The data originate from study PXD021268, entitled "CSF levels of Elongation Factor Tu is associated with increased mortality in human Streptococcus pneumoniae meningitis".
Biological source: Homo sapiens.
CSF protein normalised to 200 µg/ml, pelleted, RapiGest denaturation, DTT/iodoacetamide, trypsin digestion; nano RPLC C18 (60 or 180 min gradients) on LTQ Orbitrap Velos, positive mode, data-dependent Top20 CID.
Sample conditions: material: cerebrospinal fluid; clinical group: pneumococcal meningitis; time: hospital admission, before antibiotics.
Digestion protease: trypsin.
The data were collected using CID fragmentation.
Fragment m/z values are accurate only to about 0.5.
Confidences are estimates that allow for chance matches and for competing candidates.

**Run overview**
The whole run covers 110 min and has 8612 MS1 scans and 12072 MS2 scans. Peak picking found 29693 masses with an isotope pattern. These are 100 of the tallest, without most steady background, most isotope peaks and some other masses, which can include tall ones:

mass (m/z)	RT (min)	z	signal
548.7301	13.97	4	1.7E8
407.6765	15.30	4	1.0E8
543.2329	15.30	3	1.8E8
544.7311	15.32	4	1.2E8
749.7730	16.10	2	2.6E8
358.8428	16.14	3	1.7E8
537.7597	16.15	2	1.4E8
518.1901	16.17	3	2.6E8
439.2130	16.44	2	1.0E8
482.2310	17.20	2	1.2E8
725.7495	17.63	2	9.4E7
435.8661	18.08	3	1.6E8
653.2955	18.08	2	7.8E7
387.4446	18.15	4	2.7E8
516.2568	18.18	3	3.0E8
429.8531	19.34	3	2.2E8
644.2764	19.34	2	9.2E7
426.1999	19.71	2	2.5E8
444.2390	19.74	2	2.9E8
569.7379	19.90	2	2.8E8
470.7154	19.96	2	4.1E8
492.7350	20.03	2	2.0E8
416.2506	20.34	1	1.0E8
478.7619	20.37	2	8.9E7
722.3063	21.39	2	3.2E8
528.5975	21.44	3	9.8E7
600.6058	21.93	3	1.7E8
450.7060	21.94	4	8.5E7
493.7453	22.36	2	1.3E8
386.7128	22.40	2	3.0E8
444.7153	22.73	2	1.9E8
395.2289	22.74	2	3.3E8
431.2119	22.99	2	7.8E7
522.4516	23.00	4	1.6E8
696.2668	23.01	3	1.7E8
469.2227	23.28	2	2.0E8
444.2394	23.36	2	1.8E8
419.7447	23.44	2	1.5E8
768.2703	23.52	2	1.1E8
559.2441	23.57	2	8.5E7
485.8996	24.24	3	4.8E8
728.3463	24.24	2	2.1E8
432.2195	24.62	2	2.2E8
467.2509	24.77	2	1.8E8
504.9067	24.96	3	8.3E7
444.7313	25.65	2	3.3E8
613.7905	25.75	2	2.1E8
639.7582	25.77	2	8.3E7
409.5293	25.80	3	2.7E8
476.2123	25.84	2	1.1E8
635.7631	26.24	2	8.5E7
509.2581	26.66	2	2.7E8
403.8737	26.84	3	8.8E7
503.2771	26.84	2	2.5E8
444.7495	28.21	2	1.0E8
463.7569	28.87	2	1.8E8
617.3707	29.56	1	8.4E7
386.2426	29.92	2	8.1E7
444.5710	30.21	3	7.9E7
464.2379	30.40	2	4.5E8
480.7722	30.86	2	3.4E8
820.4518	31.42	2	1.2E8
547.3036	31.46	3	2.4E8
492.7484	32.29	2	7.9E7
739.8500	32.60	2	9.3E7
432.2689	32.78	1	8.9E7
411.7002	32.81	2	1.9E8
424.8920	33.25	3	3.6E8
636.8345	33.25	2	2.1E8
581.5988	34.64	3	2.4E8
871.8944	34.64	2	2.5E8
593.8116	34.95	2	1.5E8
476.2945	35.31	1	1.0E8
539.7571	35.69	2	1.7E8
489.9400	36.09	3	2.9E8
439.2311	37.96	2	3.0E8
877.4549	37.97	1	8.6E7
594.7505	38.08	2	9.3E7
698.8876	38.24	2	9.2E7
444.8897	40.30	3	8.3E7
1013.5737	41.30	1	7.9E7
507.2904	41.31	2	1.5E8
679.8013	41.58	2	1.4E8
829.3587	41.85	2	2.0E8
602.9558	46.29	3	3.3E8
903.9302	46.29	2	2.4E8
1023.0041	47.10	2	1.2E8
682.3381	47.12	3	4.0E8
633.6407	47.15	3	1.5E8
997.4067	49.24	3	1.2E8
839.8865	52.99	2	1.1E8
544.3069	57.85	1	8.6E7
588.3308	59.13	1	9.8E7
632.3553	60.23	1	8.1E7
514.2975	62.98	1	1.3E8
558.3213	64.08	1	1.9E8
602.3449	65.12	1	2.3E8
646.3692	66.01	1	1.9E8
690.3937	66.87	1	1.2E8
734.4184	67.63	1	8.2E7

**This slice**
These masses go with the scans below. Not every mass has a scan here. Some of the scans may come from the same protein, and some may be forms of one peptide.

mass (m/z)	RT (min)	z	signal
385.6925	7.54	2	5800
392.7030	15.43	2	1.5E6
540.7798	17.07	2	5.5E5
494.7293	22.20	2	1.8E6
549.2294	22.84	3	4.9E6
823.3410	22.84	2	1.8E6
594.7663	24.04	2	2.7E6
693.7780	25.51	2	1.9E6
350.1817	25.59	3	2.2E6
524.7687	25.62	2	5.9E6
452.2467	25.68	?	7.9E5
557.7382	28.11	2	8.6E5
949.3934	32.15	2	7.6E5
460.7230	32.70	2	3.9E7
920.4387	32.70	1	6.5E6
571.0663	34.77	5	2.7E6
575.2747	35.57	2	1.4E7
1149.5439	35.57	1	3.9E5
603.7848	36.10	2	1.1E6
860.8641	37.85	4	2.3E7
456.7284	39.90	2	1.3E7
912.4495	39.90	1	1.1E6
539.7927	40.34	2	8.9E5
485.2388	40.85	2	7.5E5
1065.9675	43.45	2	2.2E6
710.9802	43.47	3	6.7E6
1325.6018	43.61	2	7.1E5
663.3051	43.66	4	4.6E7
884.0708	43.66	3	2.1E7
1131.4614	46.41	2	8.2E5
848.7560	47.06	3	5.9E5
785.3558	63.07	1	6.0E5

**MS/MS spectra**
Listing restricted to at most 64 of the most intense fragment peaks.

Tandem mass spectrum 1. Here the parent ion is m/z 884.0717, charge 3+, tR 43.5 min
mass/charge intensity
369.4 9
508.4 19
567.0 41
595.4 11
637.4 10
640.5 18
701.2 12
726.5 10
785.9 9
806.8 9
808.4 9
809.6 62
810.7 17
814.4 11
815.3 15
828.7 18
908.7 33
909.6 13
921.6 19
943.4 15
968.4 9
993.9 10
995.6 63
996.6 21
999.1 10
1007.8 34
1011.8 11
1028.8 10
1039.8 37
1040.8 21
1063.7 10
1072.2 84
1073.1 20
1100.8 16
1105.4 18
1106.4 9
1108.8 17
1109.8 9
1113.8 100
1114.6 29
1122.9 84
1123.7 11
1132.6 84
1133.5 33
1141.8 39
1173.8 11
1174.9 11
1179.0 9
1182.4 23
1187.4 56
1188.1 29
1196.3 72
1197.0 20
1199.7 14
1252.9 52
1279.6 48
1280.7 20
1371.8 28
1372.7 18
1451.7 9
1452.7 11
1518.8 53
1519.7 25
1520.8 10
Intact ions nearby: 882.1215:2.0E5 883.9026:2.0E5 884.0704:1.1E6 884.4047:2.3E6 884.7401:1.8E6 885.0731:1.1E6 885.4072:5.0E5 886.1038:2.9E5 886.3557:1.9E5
First choice: LVRPEVDVMC[Carbamidomethyl]TAFHDNEETFLK
Chance of being right: 99%
Fragment annotation: 1113.8 (b19-H2O 2+); 1072.2 (b18 2+); 1122.9 (b19 2+); 1132.6 (y9); 1196.3 (b20 2+); 995.6 (y8); 809.6 (b7); 1187.4 (b20-H2O 2+); 1518.8 (b13); 1252.9 (b21 2+); 1279.6 (y10); 567.0 (y9 2+); 1141.8 (y19 2+); 1039.8 (b9); 1007.8 (b17 2+); 1133.5 (y9 isotope); 908.7 (b8); 1371.8 (b12); 1519.7 (b13 isotope); 996.6 (y8 isotope); 1040.8 (b9 isotope); 1280.7 (y10 isotope); 508.4 (y4); 921.6 (y15 2+); 640.5 (y10 2+); 828.7 (b14 2+); 1372.7 (b12 isotope); 810.7 (b7 isotope); 943.4 (b16 2+); 1199.7 (b10); 909.6 (b8 isotope); 595.4 (b5); 1028.8 (y17 2+); 726.5 (y12 2+); 637.4 (y5); 806.8 (y13 2+); 1451.7 (y12); 369.4 (b3)

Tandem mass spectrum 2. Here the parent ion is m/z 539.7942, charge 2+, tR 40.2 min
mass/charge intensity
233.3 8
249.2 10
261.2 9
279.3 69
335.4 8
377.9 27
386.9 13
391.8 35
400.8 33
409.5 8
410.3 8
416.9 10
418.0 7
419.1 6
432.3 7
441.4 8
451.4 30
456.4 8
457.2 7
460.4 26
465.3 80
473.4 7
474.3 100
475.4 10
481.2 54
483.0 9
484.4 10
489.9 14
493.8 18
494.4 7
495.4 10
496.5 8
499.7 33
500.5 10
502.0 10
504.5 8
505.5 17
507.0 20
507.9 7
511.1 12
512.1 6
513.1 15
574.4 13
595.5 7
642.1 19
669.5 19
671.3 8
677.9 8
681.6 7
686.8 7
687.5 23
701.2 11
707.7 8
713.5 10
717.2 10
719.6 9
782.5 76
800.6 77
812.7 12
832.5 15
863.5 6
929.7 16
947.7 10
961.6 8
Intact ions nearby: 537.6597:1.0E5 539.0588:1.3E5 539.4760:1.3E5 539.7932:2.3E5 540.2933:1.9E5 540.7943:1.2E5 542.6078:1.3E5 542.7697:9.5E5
First choice: EHVAHLLFL
Chance of being right: 99%
Fragment annotation: 474.3 (b8 2+); 800.6 (b7); 782.5 (b7-H2O); 279.3 (y2); 400.8 (b7 2+); 687.5 (b6); 669.5 (b6-H2O); 505.5 (y4); 929.7 (b8-H2O); 574.4 (b5); 812.7 (y7); 947.7 (b8); 713.5 (y6); 249.2 (b2-H2O); 261.2 (y2-H2O)

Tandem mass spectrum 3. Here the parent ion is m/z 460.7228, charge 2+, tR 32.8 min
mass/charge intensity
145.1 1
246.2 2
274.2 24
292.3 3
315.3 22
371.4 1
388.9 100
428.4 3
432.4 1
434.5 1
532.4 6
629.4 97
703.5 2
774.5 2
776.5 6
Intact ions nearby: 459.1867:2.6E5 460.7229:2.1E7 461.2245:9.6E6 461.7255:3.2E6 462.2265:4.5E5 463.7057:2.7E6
First choice: GSFPWQAK
Chance of being right: 99%
Fragment annotation: 388.9 (y6 2+); 629.4 (y5); 274.2 (b3-H2O); 315.3 (y5 2+); 532.4 (y4); 776.5 (y6); 292.3 (b3); 774.5 (b7); 703.5 (b6); 145.1 (b2)

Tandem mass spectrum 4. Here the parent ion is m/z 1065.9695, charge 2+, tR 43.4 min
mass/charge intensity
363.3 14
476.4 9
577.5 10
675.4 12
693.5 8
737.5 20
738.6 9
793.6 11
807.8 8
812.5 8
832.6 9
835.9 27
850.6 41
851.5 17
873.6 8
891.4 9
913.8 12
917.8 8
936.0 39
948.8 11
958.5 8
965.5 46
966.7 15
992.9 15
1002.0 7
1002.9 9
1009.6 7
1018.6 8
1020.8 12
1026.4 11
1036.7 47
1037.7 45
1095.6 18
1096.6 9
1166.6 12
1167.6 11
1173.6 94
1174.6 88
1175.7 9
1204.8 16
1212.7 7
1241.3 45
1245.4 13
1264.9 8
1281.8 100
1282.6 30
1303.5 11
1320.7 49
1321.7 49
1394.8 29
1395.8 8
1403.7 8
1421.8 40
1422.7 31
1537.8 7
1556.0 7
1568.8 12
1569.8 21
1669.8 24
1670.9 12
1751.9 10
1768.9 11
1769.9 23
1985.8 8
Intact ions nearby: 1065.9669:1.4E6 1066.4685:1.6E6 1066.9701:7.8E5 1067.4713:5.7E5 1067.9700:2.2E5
First choice: FNAETFTFHADIC[Carbamidomethyl]TLSEK
Chance of being right: 99%
Fragment annotation: 1281.8 (b11); 1173.6 (y10); 1320.7 (y11); 1321.7 (y11 isotope); 1036.7 (y9); 965.5 (y8); 850.6 (y7); 1421.8 (y12); 1422.7 (y12 isotope); 1394.8 (b12); 1669.8 (y14); 737.5 (y6); 1095.6 (b9); 851.5 (y7 isotope); 992.9 (y17 2+ or b17 2+); 966.7 (y8 isotope); 363.3 (y3); 1670.9 (y14 isotope); 1166.6 (b10); 1568.8 (y13); 793.6 (b7-H2O); 1768.9 (b15); 1167.6 (b10 isotope); 1751.9 (b15-NH3); 577.5 (y5); 832.6 (y7-H2O); 476.4 (y4); 1096.6 (b9 isotope); 738.6 (y6 isotope); 1403.7 (y12-H2O); 693.5 (b6-NH3); 1395.8 (b12 isotope); 958.5 (b8); 1018.6 (y9-H2O); 1537.8 (b13-NH3)

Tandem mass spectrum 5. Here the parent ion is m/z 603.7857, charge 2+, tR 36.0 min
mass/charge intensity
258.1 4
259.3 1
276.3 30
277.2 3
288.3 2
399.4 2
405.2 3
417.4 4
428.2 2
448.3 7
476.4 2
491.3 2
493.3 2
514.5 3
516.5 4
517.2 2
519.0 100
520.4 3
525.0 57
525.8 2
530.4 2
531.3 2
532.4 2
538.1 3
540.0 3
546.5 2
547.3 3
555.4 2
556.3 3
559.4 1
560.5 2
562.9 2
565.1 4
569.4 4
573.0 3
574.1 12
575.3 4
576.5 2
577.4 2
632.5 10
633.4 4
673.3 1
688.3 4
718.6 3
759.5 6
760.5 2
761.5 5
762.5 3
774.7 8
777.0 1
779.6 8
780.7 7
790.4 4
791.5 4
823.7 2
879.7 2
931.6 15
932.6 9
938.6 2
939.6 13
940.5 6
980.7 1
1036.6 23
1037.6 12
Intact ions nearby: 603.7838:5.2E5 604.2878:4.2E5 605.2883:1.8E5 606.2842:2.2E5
First choice: [Carbamidomethyl]-IPC[Carbamidomethyl]FLAGDTR
Chance of being right: 75%
Alternatives: something else, 25%
Fragment annotation: 519.0 (y9 2+); 276.3 (y2); 1036.6 (y9); 931.6 (b8); 939.6 (y8); 1037.6 (y9 isotope); 632.5 (y6); 932.6 (b8 isotope); 779.6 (y7); 448.3 (y4); 759.5 (b6); 940.5 (y8 isotope); 761.5 (y7-H2O); 688.3 (b5); 633.4 (y6 isotope); 547.3 (a4); 760.5 (b6 isotope)

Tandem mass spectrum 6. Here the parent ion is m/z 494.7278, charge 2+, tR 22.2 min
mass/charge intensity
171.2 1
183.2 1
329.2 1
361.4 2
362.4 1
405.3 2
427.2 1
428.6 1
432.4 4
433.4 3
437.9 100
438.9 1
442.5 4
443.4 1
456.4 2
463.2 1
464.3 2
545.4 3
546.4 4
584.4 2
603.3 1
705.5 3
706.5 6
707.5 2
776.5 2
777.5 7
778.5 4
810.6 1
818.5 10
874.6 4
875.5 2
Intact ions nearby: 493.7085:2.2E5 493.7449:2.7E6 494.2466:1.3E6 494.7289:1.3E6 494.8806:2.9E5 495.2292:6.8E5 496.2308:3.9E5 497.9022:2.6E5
First choice: AVGDKLPEC[Carbamidomethyl]
Chance of being right: 30%
Alternatives: something else, 70%
Fragment annotation: 818.5 (y7); 584.4 (b6); 405.3 (y3)

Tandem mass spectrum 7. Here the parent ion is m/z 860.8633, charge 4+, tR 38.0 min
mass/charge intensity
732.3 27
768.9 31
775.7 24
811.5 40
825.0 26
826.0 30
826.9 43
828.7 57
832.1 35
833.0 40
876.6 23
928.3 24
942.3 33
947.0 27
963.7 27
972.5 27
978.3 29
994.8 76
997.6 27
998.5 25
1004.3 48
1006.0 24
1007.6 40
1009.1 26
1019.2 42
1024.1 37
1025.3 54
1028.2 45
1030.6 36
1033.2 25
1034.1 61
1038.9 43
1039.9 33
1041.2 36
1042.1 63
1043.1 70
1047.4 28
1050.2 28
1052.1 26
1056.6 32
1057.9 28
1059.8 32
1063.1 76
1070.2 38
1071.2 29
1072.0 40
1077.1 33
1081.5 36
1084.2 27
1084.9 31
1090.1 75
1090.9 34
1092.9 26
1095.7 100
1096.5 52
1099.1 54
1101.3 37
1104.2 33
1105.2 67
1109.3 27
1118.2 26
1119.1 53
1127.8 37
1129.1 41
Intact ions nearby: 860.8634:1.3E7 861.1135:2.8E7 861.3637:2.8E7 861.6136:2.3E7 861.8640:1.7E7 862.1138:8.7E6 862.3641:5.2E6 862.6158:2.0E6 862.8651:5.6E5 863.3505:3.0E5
First choice: none found

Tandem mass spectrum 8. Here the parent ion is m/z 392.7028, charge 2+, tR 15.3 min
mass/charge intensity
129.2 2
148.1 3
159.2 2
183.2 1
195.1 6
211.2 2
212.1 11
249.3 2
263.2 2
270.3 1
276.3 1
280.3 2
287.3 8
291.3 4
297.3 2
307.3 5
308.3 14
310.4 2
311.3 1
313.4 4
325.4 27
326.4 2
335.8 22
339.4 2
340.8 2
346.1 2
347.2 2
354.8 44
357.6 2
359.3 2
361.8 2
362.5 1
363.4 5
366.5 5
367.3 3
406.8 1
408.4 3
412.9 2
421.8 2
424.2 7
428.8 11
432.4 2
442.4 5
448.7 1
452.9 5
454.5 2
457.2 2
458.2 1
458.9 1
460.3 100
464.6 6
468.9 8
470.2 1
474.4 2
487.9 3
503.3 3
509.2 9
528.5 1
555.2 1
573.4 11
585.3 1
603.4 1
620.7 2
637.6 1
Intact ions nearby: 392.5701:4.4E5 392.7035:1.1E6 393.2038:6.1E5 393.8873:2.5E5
First choice: NPLPSKE
Chance of being right: 99%
Fragment annotation: 460.3 (y4); 325.4 (b3); 335.8 (y6 2+); 308.3 (b3-NH3); 212.1 (b2); 573.4 (y5); 509.2 (b5); 287.3 (y5 2+); 195.1 (b2-NH3); 307.3 (b3-H2O); 148.1 (y1); 297.3 (a3)

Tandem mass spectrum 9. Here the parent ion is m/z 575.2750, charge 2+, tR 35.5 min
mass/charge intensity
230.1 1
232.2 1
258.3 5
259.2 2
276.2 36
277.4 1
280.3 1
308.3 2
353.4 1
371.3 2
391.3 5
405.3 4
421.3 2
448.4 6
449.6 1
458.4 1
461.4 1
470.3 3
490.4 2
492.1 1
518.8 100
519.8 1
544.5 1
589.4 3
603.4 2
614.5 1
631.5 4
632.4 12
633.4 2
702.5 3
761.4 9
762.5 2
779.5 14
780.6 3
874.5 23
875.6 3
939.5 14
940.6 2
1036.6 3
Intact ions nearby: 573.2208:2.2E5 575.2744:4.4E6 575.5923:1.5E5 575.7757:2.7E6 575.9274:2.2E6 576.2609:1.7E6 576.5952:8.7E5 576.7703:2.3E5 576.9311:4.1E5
First choice: IPC[Carbamidomethyl]FLAGDTR
Chance of being right: 99%
Fragment annotation: 518.8 (y9 2+); 276.2 (y2); 874.5 (b8); 939.5 (y8); 779.5 (y7); 632.4 (y6); 761.4 (y7-H2O); 448.4 (y4); 258.3 (y2-H2O); 391.3 (y3); 631.5 (b5); 470.3 (y8 2+); 1036.6 (y9); 780.6 (y7 isotope); 875.6 (b8 isotope); 702.5 (b6); 490.4 (a4); 371.3 (b3); 940.6 (y8 isotope); 633.4 (y6 isotope)

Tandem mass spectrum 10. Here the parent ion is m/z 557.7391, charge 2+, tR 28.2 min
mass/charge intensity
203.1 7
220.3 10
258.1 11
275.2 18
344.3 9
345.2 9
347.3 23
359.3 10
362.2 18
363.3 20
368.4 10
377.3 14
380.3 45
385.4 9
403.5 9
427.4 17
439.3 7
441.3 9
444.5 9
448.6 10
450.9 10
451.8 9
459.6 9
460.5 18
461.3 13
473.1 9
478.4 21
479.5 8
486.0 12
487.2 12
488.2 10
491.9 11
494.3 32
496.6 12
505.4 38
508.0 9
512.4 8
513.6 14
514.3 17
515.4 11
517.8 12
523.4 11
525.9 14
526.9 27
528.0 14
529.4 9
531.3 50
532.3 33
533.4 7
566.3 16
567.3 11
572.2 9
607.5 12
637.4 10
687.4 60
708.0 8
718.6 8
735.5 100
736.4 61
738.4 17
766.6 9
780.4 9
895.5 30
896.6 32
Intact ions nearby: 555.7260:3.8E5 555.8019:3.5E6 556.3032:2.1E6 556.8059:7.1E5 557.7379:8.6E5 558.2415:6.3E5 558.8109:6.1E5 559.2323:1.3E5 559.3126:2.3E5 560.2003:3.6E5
First choice: KTFTAWC[Carbamidomethyl]NS
Chance of being right: 99%
Fragment annotation: 735.5 (b6); 736.4 (b6 isotope); 531.3 (b5-H2O); 380.3 (y3); 505.4 (b8 2+); 895.5 (b7); 478.4 (b4); 362.2 (y3-H2O); 738.4 (y6); 566.3 (y4); 377.3 (b3); 359.3 (b3-H2O); 637.4 (y5); 220.3 (y2); 718.6 (b6-NH3); 479.5 (b4 isotope); 439.3 (b7-H2O 2+); 203.1 (y2-NH3)

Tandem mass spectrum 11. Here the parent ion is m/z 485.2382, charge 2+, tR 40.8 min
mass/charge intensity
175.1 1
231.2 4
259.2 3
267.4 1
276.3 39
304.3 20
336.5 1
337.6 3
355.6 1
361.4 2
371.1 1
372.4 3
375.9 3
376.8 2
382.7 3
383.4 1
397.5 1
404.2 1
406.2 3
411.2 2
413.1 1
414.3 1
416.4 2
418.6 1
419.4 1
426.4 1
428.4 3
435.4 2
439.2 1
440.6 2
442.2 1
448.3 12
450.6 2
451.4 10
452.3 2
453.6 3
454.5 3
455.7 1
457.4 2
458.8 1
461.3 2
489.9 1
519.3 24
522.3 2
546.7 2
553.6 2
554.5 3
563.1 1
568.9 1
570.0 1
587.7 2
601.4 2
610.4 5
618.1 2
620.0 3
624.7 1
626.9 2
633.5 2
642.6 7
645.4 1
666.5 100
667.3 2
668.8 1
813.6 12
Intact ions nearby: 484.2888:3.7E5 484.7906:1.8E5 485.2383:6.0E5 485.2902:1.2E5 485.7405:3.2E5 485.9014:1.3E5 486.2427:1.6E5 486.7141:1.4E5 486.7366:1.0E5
First choice: [Carbamidomethyl]-VFFASWR
Chance of being right: 70%
Alternatives: something else, 30%
Fragment annotation: 666.5 (y5); 276.3 (a2); 519.3 (y4); 304.3 (b2); 813.6 (y6); 448.3 (y3); 451.4 (b3); 522.3 (b4); 361.4 (y2); 667.3 (y5 isotope); 452.3 (b3 isotope)

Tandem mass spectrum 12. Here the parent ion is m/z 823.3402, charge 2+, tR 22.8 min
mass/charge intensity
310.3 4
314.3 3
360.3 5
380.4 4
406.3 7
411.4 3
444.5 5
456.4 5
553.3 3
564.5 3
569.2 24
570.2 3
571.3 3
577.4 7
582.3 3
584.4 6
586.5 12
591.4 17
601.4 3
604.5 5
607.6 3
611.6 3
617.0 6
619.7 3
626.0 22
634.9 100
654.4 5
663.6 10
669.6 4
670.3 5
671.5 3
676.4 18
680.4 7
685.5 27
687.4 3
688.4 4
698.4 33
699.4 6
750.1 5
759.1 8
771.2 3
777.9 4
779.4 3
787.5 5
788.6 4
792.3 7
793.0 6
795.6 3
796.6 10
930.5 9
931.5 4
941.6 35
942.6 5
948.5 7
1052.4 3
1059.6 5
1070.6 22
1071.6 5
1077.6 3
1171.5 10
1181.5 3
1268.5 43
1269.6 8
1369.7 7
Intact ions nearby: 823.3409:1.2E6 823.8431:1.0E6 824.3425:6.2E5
First choice: EFTPTEKDEYAC[Carbamidomethyl]R
Chance of being right: 99%
Fragment annotation: 634.9 (y10 2+); 1268.5 (y10); 941.6 (y7); 698.4 (y5); 685.5 (y11 2+); 569.2 (y4); 1070.6 (y8); 626.0 (y10-H2O 2+); 676.4 (y11-H2O 2+); 586.5 (y9 2+); 1171.5 (y9); 930.5 (b8-H2O); 759.1 (y12 2+); 1269.6 (y10 isotope); 680.4 (y5-H2O); 406.3 (y3); 948.5 (b8); 1369.7 (y11); 699.4 (y5 isotope); 360.3 (b3-H2O); 942.6 (y7 isotope); 1071.6 (y8 isotope); 1059.6 (b9-H2O); 1052.4 (y8-H2O); 570.2 (y4 isotope); 687.4 (b6-H2O); 1077.6 (b9)

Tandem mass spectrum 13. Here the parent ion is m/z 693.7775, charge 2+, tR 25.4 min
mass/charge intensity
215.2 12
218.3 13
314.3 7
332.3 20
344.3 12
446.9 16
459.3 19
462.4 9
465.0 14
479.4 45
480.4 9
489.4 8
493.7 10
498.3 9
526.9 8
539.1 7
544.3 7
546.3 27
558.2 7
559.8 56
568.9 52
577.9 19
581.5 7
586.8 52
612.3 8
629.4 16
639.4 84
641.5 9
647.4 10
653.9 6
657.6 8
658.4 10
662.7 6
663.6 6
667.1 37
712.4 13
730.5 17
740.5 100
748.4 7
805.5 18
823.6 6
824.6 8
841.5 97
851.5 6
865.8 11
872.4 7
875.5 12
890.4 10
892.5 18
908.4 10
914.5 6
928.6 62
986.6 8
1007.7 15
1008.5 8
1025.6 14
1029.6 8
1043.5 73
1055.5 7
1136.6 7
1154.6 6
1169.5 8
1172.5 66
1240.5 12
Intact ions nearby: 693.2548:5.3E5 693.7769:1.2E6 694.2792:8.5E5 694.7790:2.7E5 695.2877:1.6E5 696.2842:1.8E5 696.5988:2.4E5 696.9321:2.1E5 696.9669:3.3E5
First choice: DVEDSTTC[Carbamidomethyl]FNAK
Chance of being right: 99%
Fragment annotation: 740.5 (y6); 841.5 (y7); 639.4 (y5); 1043.5 (y9); 1172.5 (y10); 928.6 (y8); 586.8 (y10 2+); 479.4 (y4); 546.3 (b5); 332.3 (y3); 459.3 (b4); 577.9 (y10-H2O 2+); 730.5 (b7-H2O); 629.4 (b6-H2O); 465.0 (y8 2+); 1025.6 (y9-H2O); 218.3 (y2); 344.3 (b3); 215.2 (b2); 1240.5 (b11); 890.4 (b8-H2O); 647.4 (b6); 908.4 (b8); 462.4 (y4-NH3); 480.4 (y4 isotope); 1169.5 (b10); 824.6 (y7-NH3); 1055.5 (b9); 748.4 (b7); 314.3 (y3-H2O); 1154.6 (y10-H2O); 823.6 (y7-H2O)

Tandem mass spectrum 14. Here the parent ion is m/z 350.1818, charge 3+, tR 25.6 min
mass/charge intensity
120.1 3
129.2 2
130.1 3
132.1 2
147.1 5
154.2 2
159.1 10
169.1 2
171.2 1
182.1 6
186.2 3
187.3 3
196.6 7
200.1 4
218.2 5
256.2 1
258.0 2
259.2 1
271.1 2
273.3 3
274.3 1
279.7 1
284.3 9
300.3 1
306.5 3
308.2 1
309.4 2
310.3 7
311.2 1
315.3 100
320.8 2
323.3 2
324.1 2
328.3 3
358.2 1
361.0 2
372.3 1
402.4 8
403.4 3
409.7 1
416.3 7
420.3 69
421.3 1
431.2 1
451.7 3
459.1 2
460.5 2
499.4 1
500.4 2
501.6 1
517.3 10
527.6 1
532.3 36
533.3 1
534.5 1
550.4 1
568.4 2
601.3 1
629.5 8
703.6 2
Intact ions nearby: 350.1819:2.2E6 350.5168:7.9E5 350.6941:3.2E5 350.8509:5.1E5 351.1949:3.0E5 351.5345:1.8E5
Against scan 3, this peptide measures about 128.09 Da heavier. The peaks in common include scan 3's y4, y5 and y5 2+. Shifted by that mass: scan 3's b2 to 273.3 (b3 here), b3 to 420.3 (b4 here).
First choice: KGSFPWQAK
Chance of being right: 99%
Fragment annotation: 315.3 (y5 2+); 420.3 (b4); 532.3 (y4); 517.3 (b5); 159.1 (immonium W); 402.4 (b4-H2O); 629.5 (y5); 416.3 (b7 2+); 218.2 (y2); 147.1 (y1); 200.1 (y2-H2O); 273.3 (b3); 120.1 (immonium F); 186.2 (b2); 328.3 (y3-H2O); 130.1 (y1-NH3); 421.3 (b4 isotope); 533.3 (y4 isotope)

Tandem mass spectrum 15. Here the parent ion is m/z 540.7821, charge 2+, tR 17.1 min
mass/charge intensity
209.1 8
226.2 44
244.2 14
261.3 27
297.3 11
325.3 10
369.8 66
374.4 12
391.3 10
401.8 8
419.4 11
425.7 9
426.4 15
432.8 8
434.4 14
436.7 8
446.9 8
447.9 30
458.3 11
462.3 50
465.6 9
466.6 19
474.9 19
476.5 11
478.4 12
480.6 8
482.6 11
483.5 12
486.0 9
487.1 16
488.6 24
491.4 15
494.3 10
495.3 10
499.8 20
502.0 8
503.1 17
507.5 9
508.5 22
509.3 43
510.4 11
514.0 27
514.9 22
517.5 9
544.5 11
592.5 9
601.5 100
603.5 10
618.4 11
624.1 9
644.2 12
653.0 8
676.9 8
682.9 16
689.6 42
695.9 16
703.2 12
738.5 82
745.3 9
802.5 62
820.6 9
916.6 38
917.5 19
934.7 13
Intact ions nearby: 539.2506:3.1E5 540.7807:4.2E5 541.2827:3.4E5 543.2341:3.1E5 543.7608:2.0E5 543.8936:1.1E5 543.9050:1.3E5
First choice: [Carbamidomethyl]-EGVHGGLINK
Chance of being right: 50%
Alternatives: E[Carbamidomethyl]GVHGGLINK, 20%; something else, 30%
The peaks do not settle the modification site.
Fragment annotation under the best match: 601.5 (y6); 738.5 (y7); 369.8 (y7 2+); 802.5 (b8-H2O); 462.3 (b4-H2O); 226.2 (b2-H2O); 916.6 (b9-H2O); 447.9 (y9 2+); 261.3 (y2); 244.2 (b2); 934.7 (b9); 374.4 (y3); 544.5 (y5); 419.4 (y8 2+); 325.3 (b3-H2O); 820.6 (b8 or y8-NH3)

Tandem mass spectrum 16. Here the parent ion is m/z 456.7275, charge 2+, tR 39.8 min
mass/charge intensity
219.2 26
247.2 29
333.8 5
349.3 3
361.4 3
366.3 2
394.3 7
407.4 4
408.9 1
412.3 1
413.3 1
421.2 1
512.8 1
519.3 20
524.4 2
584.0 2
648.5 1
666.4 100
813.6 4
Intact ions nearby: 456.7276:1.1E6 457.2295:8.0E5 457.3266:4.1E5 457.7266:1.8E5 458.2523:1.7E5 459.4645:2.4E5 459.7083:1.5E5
First choice: VFFASWR
Chance of being right: 98%
Fragment annotation: 666.4 (y5); 247.2 (b2); 219.2 (a2); 519.3 (y4); 394.3 (b3); 333.8 (y5 2+); 813.6 (y6); 407.4 (y6 2+); 361.4 (y2); 366.3 (a3)

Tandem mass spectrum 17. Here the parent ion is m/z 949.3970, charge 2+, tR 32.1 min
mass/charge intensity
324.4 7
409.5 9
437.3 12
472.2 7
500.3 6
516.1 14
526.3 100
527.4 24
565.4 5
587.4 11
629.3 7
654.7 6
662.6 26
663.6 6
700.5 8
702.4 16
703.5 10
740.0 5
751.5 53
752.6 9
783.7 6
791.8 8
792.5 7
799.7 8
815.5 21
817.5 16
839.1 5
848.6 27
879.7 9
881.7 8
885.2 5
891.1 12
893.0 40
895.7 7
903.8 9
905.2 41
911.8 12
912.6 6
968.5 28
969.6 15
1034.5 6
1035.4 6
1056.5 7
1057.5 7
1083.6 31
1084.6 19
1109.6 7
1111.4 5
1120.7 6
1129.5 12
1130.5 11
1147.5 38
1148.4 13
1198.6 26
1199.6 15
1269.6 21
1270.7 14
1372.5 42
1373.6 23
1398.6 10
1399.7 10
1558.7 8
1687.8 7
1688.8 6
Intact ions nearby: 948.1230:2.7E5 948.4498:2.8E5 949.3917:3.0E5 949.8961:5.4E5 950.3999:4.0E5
First choice: LPEC[Carbamidomethyl]EADDGC[Carbamidomethyl]PKPPEIA
Chance of being right: 99%
Fragment annotation: 526.3 (y5); 751.5 (y7); 1372.5 (b12); 905.2 (b16 2+); 893.0 (y16 2+); 1147.5 (b10); 1083.6 (y10); 968.5 (y9); 848.6 (b15 2+); 1198.6 (y11); 527.4 (y5 isotope); 1373.6 (b12 isotope); 1269.6 (y12); 815.5 (b7); 1084.6 (y10 isotope); 969.6 (y9 isotope); 1199.6 (y11 isotope); 1270.7 (y12 isotope); 1148.4 (b10 isotope); 1129.5 (b10-H2O); 1398.6 (y13); 1399.7 (y13 isotope); 752.6 (y7 isotope); 700.5 (b6); 1558.7 (y14); 629.3 (b5); 472.2 (a4); 1687.8 (y15); 500.3 (b4); 1688.8 (y15 isotope)

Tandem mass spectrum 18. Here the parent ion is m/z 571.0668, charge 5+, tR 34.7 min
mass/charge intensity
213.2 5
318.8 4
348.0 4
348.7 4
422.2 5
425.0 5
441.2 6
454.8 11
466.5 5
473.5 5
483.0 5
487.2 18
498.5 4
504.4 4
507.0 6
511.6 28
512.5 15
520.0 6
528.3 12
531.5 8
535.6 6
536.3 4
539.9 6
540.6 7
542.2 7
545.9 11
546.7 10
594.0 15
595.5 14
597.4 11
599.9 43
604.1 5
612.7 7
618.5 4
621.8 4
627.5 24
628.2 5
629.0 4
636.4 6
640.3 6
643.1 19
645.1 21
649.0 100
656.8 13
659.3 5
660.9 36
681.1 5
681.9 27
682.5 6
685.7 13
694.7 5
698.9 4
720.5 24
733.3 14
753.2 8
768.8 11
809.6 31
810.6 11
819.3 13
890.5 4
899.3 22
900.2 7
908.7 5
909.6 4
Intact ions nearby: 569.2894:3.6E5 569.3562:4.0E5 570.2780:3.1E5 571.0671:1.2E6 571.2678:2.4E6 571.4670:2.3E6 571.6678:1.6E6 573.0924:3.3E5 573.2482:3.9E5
First choice: LVRPEVDVM[Oxidation]C[Carbamidomethyl]TAFH[Carbamidomethyl]DNEETFLKK
Chance of being right: 35%
Alternatives: LVRPEVDVM[Oxidation]C[Carbamidomethyl]TAFHD[Carbamidomethyl]NEETFLKK, 10%; LVRPEVDVM[Oxidation]C[Carbamidomethyl]TAFHDNEE[Carbamidomethyl]TFLKK, 10%; LVRPEVDVM[Oxidation]C[Carbamidomethyl]TAFHDNE[Carbamidomethyl]ETFLKK, 10%; something else, 35%
The peaks do not settle the modification site.
Fragment annotation under the best match: 649.0 (y15 3+); 599.9 (y14 3+); 809.6 (b7); 681.9 (y16 3+); 899.3 (y14 2+); 595.5 (b5); 819.3 (y13 2+); 528.3 (b9 2+); 768.8 (y12 2+); 454.8 (b8 2+); 810.6 (b7 isotope); 636.4 (y5); 466.5 (b4); 908.7 (b8); 213.2 (b2)

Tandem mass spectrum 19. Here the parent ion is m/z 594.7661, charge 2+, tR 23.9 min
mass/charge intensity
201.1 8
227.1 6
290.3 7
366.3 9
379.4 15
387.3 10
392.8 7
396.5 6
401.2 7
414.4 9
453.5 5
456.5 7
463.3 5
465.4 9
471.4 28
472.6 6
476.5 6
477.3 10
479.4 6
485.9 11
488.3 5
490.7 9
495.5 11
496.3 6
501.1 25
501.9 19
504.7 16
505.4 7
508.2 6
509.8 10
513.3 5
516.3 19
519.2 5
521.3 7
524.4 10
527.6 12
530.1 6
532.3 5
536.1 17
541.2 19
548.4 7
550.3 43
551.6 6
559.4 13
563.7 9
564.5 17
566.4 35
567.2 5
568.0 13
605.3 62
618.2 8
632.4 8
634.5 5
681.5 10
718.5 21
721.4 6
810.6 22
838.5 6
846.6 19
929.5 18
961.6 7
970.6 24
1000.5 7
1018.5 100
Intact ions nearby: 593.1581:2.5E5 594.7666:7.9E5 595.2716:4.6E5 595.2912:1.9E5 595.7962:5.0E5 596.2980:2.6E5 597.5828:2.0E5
First choice: AVGDKLPEC[Carbamidomethyl]EA
Chance of being right: 99%
Fragment annotation: 1018.5 (y9); 605.3 (y5); 550.3 (b10 2+ or y10-H2O 2+); 566.4 (b6-H2O); 471.4 (b5); 970.6 (b9); 810.6 (b8); 718.5 (y6); 846.6 (y7); 379.4 (y3); 559.4 (y10 2+); 485.9 (b9 2+); 509.8 (y9 2+); 681.5 (b7); 961.6 (y8); 1000.5 (y9-H2O); 508.2 (y4); 472.6 (b5 isotope); 453.5 (b5-H2O); 567.2 (b6-H2O isotope)

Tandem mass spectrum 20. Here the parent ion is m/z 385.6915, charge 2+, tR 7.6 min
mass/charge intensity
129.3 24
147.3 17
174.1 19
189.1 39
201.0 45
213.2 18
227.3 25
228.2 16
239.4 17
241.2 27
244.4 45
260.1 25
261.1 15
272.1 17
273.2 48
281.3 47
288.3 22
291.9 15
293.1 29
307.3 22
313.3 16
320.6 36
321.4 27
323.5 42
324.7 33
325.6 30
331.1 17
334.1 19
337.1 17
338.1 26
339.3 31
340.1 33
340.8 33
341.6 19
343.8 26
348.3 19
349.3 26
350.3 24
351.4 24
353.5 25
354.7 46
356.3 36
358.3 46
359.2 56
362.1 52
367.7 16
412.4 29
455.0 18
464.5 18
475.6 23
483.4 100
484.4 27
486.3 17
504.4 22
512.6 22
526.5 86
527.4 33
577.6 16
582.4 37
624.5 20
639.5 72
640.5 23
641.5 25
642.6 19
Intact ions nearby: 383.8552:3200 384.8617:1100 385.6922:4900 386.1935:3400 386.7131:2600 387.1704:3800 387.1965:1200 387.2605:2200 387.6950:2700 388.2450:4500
First choice: MGVAAH[Carbamidomethyl]K
Chance of being right: 75%
Alternatives: something else, 25%
Fragment annotation: 483.4 (y4); 639.5 (y6); 359.2 (b4); 189.1 (b2); 582.4 (y5); 484.4 (y4 isotope); 260.1 (a3); 640.5 (y6 isotope); 288.3 (b3); 147.3 (y1)

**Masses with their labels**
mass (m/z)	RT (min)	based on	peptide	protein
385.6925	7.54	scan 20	MGVAAH[Carbamidomethyl]K (uncertain)	S100A8, if the peptide is right
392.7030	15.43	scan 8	NPLPSKE	TMSB4X
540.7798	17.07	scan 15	[Carbamidomethyl]-EGVHGGLINK (uncertain)	PFN1, if the peptide is right
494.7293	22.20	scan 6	AVGDKLPEC[Carbamidomethyl] (only a guess)	HP (or a close relative), if the peptide is right
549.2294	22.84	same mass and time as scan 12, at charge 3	EFTPTEKDEYAC[Carbamidomethyl]R	B2M
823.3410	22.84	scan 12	EFTPTEKDEYAC[Carbamidomethyl]R	B2M
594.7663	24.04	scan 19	AVGDKLPEC[Carbamidomethyl]EA	HP (or a close relative)
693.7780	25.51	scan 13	DVEDSTTC[Carbamidomethyl]FNAK	GC
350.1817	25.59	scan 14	KGSFPWQAK	HP (or a close relative)
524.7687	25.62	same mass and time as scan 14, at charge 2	KGSFPWQAK	HP (or a close relative)
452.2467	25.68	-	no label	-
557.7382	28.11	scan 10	KTFTAWC[Carbamidomethyl]NS	ACTN1 (or a close relative)
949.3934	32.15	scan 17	LPEC[Carbamidomethyl]EADDGC[Carbamidomethyl]PKPPEIA	HP
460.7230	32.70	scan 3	GSFPWQAK	HP (or a close relative)
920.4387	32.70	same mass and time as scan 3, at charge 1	GSFPWQAK	HP (or a close relative)
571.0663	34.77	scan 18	LVRPEVDVM[Oxidation]C[Carbamidomethyl]TAFH[Carbamidomethyl]DNEETFLKK (only a guess)	ALB, if the peptide is right
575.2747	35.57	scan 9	IPC[Carbamidomethyl]FLAGDTR	MPO (or a close relative)
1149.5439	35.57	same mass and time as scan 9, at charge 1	IPC[Carbamidomethyl]FLAGDTR	MPO (or a close relative)
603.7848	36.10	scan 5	[Carbamidomethyl]-IPC[Carbamidomethyl]FLAGDTR (uncertain)	MPO (or a close relative), if the peptide is right
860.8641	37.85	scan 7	no label	-
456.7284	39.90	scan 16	VFFASWR	MPO
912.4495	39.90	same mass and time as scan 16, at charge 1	VFFASWR	MPO
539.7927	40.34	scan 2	EHVAHLLFL	ORM2
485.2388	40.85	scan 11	[Carbamidomethyl]-VFFASWR (uncertain)	MPO, if the peptide is right
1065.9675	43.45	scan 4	FNAETFTFHADIC[Carbamidomethyl]TLSEK	ALB
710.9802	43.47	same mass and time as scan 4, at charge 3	FNAETFTFHADIC[Carbamidomethyl]TLSEK	ALB
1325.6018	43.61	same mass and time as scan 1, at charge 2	LVRPEVDVMC[Carbamidomethyl]TAFHDNEETFLK	ALB
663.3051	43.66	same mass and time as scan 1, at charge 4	LVRPEVDVMC[Carbamidomethyl]TAFHDNEETFLK	ALB
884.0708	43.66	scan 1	LVRPEVDVMC[Carbamidomethyl]TAFHDNEETFLK	ALB
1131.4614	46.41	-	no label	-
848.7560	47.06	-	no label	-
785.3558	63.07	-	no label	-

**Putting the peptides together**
- Scans 1 and 4: 2 peptides of Albumin (ALB, P02768). These scans cover residues 139-160 and 526-543 of its 609 residues. Scan 18 may belong here too.
- Scans 3, 14, 17 and 19: 4 peptides of Haptoglobin (HP, P00738). These scans cover residues 78-99 and 170-178 of its 406 residues. 3 of the peptides could also come from a close relative. Scan 6 may belong here too.
- Scans 9 and 16: 2 peptides of Myeloperoxidase (MPO, P05164). These scans cover residues 396-405 and 530-536 of its 745 residues. 1 of the peptides could also come from a close relative. Scans 5 and 11 may belong here too.